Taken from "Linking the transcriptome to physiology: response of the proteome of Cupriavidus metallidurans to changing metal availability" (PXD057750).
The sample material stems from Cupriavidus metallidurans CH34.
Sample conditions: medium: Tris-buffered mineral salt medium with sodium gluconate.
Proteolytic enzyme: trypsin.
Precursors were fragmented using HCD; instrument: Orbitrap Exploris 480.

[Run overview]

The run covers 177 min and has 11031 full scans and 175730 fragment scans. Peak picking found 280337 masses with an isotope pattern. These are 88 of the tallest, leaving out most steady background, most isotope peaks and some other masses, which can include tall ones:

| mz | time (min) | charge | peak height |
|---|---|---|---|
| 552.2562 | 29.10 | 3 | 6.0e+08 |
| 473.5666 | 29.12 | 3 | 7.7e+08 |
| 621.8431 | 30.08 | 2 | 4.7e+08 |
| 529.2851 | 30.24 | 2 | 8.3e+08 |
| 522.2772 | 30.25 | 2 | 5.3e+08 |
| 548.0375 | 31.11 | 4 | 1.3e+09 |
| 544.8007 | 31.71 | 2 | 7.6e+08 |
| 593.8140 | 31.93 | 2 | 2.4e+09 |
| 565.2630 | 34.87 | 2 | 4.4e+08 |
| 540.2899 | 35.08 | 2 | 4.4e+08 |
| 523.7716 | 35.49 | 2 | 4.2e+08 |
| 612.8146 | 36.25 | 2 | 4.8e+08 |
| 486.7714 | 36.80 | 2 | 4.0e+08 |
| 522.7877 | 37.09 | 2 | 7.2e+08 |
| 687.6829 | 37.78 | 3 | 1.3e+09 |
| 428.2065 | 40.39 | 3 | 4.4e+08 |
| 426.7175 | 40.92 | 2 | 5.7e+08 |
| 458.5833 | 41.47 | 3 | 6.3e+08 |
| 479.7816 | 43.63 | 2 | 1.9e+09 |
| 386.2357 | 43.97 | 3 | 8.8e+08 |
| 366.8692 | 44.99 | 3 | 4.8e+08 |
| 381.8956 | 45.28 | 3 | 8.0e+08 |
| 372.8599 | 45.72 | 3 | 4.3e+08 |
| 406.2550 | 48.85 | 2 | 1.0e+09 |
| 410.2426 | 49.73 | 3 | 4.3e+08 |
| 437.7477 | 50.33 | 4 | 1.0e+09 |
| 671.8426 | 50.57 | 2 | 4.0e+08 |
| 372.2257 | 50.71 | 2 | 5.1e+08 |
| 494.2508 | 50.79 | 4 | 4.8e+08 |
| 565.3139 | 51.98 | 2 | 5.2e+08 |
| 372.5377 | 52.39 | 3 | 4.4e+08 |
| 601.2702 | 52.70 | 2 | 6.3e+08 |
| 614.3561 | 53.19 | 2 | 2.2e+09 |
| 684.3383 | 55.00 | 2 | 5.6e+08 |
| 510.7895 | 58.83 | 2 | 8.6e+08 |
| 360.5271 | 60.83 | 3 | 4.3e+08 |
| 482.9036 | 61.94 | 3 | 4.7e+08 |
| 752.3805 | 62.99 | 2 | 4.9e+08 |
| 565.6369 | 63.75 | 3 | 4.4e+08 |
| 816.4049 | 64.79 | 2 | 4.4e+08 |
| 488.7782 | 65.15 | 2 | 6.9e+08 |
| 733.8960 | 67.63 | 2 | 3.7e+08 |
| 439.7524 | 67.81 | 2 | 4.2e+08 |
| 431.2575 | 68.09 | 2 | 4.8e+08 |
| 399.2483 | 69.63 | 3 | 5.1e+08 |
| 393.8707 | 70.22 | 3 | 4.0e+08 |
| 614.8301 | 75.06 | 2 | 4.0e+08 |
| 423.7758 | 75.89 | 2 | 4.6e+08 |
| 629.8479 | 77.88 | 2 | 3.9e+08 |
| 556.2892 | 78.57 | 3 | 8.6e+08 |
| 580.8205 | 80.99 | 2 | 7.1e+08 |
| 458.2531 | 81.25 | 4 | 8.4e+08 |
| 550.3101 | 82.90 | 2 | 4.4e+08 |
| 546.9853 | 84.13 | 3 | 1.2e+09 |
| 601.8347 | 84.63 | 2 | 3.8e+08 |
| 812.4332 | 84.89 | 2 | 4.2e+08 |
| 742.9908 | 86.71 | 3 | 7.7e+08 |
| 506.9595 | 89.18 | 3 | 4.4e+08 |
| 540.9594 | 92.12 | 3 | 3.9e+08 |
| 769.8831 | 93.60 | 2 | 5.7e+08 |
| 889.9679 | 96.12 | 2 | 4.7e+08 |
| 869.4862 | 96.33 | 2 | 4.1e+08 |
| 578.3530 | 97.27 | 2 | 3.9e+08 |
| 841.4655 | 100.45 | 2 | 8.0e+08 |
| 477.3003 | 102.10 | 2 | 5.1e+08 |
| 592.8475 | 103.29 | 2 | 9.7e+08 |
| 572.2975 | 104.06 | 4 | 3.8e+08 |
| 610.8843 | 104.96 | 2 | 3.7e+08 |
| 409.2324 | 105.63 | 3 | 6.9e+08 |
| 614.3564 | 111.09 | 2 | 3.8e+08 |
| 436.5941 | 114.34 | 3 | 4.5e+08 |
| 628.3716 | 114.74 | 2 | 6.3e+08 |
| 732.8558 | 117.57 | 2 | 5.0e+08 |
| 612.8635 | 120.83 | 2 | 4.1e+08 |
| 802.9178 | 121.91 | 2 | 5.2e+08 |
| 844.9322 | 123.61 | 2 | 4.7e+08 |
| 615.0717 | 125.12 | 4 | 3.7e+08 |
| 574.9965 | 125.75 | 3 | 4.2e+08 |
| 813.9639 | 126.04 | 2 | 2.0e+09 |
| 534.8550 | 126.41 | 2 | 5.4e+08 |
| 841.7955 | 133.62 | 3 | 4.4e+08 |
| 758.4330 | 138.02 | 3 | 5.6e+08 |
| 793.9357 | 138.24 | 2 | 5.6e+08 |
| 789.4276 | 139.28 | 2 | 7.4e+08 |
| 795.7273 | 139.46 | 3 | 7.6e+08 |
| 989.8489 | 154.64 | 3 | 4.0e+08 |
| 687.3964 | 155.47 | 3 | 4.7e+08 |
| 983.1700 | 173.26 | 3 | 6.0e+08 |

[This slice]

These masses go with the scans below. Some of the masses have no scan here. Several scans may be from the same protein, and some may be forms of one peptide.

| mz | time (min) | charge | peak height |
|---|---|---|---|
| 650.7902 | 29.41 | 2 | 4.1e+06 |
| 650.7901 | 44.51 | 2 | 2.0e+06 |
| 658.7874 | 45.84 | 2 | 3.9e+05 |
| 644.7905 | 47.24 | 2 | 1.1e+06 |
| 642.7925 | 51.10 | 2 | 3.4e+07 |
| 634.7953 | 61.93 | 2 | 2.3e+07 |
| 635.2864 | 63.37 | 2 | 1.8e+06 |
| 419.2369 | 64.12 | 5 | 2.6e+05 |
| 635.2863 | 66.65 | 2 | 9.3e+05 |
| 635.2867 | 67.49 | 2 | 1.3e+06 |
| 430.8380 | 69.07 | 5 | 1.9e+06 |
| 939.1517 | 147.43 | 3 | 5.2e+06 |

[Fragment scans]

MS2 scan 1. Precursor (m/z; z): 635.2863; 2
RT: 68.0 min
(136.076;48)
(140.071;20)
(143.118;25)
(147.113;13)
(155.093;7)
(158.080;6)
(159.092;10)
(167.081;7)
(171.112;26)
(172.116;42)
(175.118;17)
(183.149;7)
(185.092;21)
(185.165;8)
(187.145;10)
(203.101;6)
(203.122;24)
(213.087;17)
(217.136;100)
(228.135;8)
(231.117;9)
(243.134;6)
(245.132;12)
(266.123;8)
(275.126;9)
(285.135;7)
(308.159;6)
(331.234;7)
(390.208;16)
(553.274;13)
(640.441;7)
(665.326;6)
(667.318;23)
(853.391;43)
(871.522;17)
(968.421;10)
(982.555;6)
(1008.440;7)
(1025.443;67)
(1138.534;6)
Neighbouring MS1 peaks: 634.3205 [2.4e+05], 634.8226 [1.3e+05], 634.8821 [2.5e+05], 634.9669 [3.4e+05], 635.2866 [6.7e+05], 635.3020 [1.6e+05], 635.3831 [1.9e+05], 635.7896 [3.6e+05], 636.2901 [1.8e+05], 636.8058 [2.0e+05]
Assignments:
  175.12 y(1)+
  390.21 y(4)+
  553.27 y(5)+
  667.32 y(6)+
  853.39 y(7)+
  968.42 y(8)+
  1025.44 y(9)+
  1138.53 y(10)+
  245.13 b(2)+
  217.14 a(2)+
  143.12 int. IG-CO
  171.11 int. IG
  136.08 immonium Y
  159.09 immonium W
Sequence: MIGN[Deamidated]WNYGTGR (confidence 99%)
Source protein: Small ribosomal subunit protein uS9 (rpsI, Q1LRC9)

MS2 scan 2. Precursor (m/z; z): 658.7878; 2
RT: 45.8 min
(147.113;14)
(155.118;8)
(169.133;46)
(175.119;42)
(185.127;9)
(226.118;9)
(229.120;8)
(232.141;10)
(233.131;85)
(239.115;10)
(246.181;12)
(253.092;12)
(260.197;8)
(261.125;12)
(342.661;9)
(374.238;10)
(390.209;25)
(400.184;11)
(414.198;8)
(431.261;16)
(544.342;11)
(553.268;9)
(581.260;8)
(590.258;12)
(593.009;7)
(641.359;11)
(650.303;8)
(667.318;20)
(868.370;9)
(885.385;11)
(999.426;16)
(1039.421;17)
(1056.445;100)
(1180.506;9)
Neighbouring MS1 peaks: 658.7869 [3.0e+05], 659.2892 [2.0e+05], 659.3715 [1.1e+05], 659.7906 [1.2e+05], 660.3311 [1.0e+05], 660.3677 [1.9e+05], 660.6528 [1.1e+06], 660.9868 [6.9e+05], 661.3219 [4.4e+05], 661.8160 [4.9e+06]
Relative to scan 1, this peptide measures about 47.00 Da heavier. Shared peaks include scan 1's y(1)+, y(4)+, y(5)+ and y(6)+.
Assignments:
  175.12 y(1)+
  232.14 y(2)+
  390.21 y(4)+
  553.27 y(5)+
  667.32 y(6)+
  885.39 y(7)+
  999.43 y(8)+
  1056.45 y(9)+
  261.13 b(2)+
  868.37 y(7)-NH3+
  1039.42 y(9)-NH3+
  233.13 a(2)+
Sequence: M[Oxidation]IGNW[Dioxidation]NYGTGR (confidence 90%)
Source protein: Small ribosomal subunit protein uS9 (rpsI, Q1LRC9)

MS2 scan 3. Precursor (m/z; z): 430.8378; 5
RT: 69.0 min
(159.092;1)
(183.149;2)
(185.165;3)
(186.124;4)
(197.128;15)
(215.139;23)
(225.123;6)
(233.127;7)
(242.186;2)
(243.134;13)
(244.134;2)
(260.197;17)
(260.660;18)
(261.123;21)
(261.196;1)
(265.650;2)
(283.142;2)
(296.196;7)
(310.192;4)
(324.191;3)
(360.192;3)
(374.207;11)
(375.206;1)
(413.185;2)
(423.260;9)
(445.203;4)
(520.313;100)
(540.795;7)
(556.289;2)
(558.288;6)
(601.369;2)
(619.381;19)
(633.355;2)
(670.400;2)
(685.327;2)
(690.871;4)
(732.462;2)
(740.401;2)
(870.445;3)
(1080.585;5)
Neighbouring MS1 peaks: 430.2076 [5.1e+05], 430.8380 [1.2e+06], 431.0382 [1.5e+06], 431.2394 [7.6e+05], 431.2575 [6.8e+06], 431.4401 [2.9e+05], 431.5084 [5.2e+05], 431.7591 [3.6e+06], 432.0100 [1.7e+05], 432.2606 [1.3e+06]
Assignments:
  556.29 y(4)+
  685.33 y(5)+
  690.87 y(11)++
  740.40 y(12)++
  445.20 b(5)+
  558.29 b(6)+
Sequence: SGKGDIIVNGKPIK[Carboxymethyl]EYFAR (confidence 20%); SGKGDIIVNGK[Carboxymethyl]PIKEYFAR (confidence 15%)
The doubt is over which residue is modified.
Source protein: Small ribosomal subunit protein uS9 (rpsI, Q1LRC9), if the peptide is right

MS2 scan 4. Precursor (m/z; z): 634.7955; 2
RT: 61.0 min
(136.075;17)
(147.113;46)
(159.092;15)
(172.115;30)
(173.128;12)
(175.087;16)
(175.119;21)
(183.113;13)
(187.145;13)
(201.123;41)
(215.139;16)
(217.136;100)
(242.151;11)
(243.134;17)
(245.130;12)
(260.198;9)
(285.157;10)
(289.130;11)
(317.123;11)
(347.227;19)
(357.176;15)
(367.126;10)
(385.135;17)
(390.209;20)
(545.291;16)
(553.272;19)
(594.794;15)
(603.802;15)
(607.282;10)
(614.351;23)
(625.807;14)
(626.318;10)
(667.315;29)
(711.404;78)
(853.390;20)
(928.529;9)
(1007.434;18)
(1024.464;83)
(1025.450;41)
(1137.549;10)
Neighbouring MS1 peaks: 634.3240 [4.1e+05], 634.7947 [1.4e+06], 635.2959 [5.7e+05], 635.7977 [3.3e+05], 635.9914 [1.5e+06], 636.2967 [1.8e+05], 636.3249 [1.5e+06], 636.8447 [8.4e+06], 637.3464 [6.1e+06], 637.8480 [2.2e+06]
Compared with scan 1, the neutral mass is about 0.98 Da lighter. The peaks in common include that scan's b(2)+, y(1)+, y(4)+, y(5)+, y(6)+ and y(7)+. Moved by the same mass: scan 1's y(9)+ to 1024.46, y(10)+ to 1137.55.
Assignments:
  175.12 y(1)+
  390.21 y(4)+
  553.27 y(5)+
  667.32 y(6)+
  853.39 y(7)+
  1024.46 y(9)+
  1137.55 y(10)+
  245.13 b(2)+
  1007.43 y(9)-NH3+
  217.14 a(2)+
  285.16 int. IGN
  136.08 immonium Y
  159.09 immonium W
Sequence: MIGNWNYGTGR (confidence 99%)
Source protein: Small ribosomal subunit protein uS9 (rpsI, Q1LRC9)

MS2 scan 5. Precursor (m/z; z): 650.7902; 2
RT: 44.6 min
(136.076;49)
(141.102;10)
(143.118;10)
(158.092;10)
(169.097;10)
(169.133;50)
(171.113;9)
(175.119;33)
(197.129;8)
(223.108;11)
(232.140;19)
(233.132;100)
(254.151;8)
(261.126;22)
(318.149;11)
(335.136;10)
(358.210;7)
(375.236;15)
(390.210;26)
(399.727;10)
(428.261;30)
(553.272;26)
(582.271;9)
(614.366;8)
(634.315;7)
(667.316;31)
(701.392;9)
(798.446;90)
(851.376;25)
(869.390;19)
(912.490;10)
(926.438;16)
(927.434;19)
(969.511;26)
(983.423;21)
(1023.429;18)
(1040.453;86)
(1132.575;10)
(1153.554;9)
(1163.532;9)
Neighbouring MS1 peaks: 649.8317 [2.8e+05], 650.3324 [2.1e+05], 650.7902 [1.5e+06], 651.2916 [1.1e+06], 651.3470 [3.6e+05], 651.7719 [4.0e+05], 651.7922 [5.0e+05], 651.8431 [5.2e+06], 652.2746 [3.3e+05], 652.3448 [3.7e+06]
Relative to scan 2, the neutral mass is about 16.00 Da lighter. The peaks in common include that scan's b(2)+, y(1)+, y(2)+, y(4)+, y(5)+ and y(6)+. Shifted by that mass: scan 2's y(7)+ to 869.39, y(8)+ to 983.42, y(9)+ to 1040.45.
Assignments:
  175.12 y(1)+
  232.14 y(2)+
  390.21 y(4)+
  553.27 y(5)+
  667.32 y(6)+
  869.39 y(7)+
  983.42 y(8)+
  1040.45 y(9)+
  261.13 b(2)+
  318.15 b(3)+
  158.09 y(1)-NH3+
  851.38 y(7)-H2O+
  1023.43 y(9)-NH3+
  197.13 b(2)-CH4SO+
  254.15 b(3)-CH4SO+
  233.13 a(2)+
  143.12 int. IG-CO
  171.11 int. IG
  335.14 int. NYG
  136.08 immonium Y
Sequence: M[Oxidation]IGNW[Oxidation]NYGTGR (confidence 90%)
Source protein: Small ribosomal subunit protein uS9 (rpsI, Q1LRC9)

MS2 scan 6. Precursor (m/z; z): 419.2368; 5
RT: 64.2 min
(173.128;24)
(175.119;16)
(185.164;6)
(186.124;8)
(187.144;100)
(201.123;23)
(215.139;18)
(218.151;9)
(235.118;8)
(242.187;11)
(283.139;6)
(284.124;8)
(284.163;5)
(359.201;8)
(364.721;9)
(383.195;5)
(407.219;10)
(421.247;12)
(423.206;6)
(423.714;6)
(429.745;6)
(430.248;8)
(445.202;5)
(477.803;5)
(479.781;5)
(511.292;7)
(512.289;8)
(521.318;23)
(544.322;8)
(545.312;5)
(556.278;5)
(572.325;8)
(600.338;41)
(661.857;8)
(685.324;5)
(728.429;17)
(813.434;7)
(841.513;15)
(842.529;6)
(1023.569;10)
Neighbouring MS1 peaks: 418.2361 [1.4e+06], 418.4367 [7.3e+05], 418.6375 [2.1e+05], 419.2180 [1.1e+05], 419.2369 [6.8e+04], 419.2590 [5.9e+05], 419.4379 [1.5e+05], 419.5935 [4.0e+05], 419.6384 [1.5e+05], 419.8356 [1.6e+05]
Assignments:
  175.12 y(1)+
  556.28 y(4)+
  685.32 y(5)+
  813.43 y(6)+
  407.22 y(6)++
  1023.57 y(8)+
  512.29 y(8)++
  661.86 y(11)++
  445.20 b(5)+
Sequence: SGKGDIIVNGKPIKEYFAR (confidence 90%)
Source protein: Small ribosomal subunit protein uS9 (rpsI, Q1LRC9)

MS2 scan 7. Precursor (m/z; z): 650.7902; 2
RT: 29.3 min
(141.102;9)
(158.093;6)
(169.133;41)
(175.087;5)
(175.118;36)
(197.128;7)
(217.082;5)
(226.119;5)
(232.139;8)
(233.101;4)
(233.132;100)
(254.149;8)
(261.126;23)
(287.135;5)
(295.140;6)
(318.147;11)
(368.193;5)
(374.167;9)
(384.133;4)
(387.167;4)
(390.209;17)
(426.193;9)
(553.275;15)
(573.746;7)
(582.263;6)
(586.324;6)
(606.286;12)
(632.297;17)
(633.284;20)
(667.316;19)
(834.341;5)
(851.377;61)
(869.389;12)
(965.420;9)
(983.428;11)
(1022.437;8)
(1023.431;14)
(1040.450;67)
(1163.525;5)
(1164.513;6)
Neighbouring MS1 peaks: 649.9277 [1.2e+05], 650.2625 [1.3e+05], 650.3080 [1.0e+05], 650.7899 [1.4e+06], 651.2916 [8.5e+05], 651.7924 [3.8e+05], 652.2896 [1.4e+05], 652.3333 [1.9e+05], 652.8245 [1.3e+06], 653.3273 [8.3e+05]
Same precursor as scan 5, but 15 min earlier. The peaks in common include that scan's y(1)+, y(2)+, y(4)+, y(5)+, y(6)+, y(7)+, y(8)+ and y(9)+.
Assignments:
  175.12 y(1)+
  232.14 y(2)+
  390.21 y(4)+
  553.28 y(5)+
  667.32 y(6)+
  869.39 y(7)+
  983.43 y(8)+
  1040.45 y(9)+
  261.13 b(2)+
  318.15 b(3)+
  158.09 y(1)-NH3+
  851.38 y(7)-H2O+
  426.19 y(7)-H2O++
  965.42 y(8)-H2O+
  1022.44 y(9)-H2O+
  1023.43 y(9)-NH3+
  197.13 b(2)-CH4SO+
  254.15 b(3)-CH4SO+
  368.19 b(4)-CH4SO+
  233.13 a(2)+
Sequence: M[Oxidation]IGNW[Oxidation]NYGTGR (confidence 90%)
Source protein: Small ribosomal subunit protein uS9 (rpsI, Q1LRC9)

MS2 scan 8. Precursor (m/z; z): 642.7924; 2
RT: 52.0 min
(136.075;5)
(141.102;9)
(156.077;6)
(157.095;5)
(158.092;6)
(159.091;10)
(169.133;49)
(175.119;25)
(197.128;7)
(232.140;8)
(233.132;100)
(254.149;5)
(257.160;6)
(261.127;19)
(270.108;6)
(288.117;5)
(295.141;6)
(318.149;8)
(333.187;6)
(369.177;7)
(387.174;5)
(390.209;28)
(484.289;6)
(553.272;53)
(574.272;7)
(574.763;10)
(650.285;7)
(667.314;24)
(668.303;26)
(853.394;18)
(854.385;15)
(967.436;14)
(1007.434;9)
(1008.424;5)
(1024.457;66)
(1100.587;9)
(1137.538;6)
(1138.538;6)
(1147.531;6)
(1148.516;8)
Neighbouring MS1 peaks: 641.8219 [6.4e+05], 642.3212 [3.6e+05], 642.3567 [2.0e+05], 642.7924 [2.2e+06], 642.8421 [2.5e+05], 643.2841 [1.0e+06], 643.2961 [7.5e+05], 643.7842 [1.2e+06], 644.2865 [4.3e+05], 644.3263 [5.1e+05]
Relative to scan 5, this peptide measures about 16.00 Da lighter. The peaks in common include that scan's b(2)+, b(3)+, y(1)+, y(2)+, y(4)+, y(5)+ and y(6)+. Moved by the same mass: scan 5's y(7)+ to 853.39, y(8)+ to 967.44, y(9)+ to 1024.46.
Assignments:
  175.12 y(1)+
  232.14 y(2)+
  333.19 y(3)+
  390.21 y(4)+
  553.27 y(5)+
  667.31 y(6)+
  853.39 y(7)+
  967.44 y(8)+
  1024.46 y(9)+
  1137.54 y(10)+
  261.13 b(2)+
  318.15 b(3)+
  158.09 y(1)-NH3+
  650.29 y(6)-NH3+
  1007.43 y(9)-NH3+
  197.13 b(2)-CH4SO+
  254.15 b(3)-CH4SO+
  233.13 a(2)+
  136.08 immonium Y
  159.09 immonium W
  1138.54 y(10)+ 13C
Sequence: M[Oxidation]IGNWNYGTGR (confidence 99%)
Source protein: Small ribosomal subunit protein uS9 (rpsI, Q1LRC9)

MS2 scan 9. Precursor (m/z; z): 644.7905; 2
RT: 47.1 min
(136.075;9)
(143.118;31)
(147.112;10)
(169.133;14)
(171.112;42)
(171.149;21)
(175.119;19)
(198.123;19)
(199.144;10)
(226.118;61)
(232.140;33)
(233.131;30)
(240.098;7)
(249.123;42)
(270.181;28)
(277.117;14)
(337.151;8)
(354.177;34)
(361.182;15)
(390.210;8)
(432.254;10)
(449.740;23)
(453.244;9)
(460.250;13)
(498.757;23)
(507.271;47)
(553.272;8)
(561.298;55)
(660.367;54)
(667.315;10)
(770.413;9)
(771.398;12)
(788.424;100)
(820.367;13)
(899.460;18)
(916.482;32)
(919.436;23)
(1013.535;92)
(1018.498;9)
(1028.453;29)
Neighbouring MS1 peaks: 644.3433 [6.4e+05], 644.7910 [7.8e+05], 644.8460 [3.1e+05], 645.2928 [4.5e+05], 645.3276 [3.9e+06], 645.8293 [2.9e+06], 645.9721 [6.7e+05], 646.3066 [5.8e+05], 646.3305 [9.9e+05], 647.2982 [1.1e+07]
Assignments:
  175.12 y(1)+
  232.14 y(2)+
  390.21 y(4)+
  553.27 y(5)+
  667.32 y(6)+
  1028.45 y(9)+
  233.13 a(2)+
  136.08 immonium Y
Sequence: M[Oxidation]IGNW[Trp->Kynurenin]NYGTGR (confidence 40%)
Source protein: Small ribosomal subunit protein uS9 (rpsI, Q1LRC9), if the peptide is right

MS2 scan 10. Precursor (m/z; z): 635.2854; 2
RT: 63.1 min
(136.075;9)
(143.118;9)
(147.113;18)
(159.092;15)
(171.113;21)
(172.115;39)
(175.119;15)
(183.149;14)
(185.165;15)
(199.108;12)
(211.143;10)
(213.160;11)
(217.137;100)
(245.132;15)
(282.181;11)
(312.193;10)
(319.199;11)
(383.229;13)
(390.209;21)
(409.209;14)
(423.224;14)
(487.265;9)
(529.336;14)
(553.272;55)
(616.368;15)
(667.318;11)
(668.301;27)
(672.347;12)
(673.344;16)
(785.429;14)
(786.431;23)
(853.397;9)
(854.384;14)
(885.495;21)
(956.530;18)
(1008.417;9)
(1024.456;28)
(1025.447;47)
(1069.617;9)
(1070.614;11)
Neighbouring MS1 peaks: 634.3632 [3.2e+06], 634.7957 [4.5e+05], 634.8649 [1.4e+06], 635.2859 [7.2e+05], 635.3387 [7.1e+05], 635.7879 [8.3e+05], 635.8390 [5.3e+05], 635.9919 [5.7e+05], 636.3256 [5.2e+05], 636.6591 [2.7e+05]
The same precursor as scan 1, but 5 min earlier. A modification may sit on another residue here, which would move the fragments between the two sites. Recurring here: scan 1's b(2)+, y(1)+, y(4)+, y(5)+ and y(9)+.
Assignments:
  175.12 y(1)+
  390.21 y(4)+
  553.27 y(5)+
  668.30 y(6)+
  854.38 y(7)+
  1025.45 y(9)+
  245.13 b(2)+
  1008.42 y(9)-NH3+
  217.14 a(2)+
  143.12 int. IG-CO
  171.11 int. IG
  136.08 immonium Y
  159.09 immonium W
Sequence: MIGNWN[Deamidated]YGTGR (confidence 90%); MIGN[Deamidated]WNYGTGR (confidence 10%)
The doubt is over which residue is modified.
Source protein: Small ribosomal subunit protein uS9 (rpsI, Q1LRC9)

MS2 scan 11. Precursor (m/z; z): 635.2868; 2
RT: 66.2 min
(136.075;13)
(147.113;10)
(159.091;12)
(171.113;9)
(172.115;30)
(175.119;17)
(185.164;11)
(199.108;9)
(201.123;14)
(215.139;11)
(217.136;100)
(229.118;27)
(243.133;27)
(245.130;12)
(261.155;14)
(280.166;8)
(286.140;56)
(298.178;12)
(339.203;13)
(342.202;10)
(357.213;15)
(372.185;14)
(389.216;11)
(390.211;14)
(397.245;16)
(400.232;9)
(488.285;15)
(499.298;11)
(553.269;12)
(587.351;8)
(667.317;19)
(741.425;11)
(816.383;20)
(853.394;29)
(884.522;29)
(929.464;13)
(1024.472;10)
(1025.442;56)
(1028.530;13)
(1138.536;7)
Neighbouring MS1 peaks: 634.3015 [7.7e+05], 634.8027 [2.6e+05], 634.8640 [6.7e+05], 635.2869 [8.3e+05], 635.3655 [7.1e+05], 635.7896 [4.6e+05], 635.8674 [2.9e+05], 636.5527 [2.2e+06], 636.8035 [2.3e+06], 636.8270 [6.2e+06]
The same precursor as scan 1, but 2 min earlier. Shared peaks include that scan's b(2)+, y(1)+, y(4)+, y(5)+, y(6)+, y(7)+, y(9)+ and y(10)+.
Assignments:
  175.12 y(1)+
  390.21 y(4)+
  553.27 y(5)+
  667.32 y(6)+
  853.39 y(7)+
  1025.44 y(9)+
  1138.54 y(10)+
  245.13 b(2)+
  217.14 a(2)+
  286.14 int. IGN[Deamidated]
  136.08 immonium Y
  159.09 immonium W
Sequence: MIGN[Deamidated]WNYGTGR (confidence 98%)
Source protein: Small ribosomal subunit protein uS9 (rpsI, Q1LRC9)

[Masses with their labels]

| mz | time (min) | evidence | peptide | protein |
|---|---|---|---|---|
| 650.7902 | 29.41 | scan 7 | M[Oxidation]IGNW[Oxidation]NYGTGR | rpsI |
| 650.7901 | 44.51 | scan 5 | M[Oxidation]IGNW[Oxidation]NYGTGR | rpsI |
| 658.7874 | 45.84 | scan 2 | M[Oxidation]IGNW[Dioxidation]NYGTGR | rpsI |
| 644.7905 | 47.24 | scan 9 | M[Oxidation]IGNW[Trp->Kynurenin]NYGTGR (only a guess) | rpsI, if the peptide is right |
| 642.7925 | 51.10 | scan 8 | M[Oxidation]IGNWNYGTGR | rpsI |
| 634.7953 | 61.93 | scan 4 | MIGNWNYGTGR | rpsI |
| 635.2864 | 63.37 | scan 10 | MIGNWN[Deamidated]YGTGR (site uncertain) | rpsI |
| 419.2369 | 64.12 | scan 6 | SGKGDIIVNGKPIKEYFAR | rpsI |
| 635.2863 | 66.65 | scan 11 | MIGN[Deamidated]WNYGTGR | rpsI |
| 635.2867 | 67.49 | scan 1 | MIGN[Deamidated]WNYGTGR | rpsI |
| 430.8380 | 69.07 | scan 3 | SGKGDIIVNGKPIK[Carboxymethyl]EYFAR (only a guess) | rpsI, if the peptide is right |
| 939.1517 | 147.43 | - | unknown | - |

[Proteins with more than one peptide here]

- Scans 1, 2, 4, 5, 6, 7, 8, 10 and 11: 2 peptides of Small ribosomal subunit protein uS9 (rpsI, Q1LRC9). These scans cover residues 1-11 and 23-41 of its 130 residues. Scans 3 and 9 may belong here too.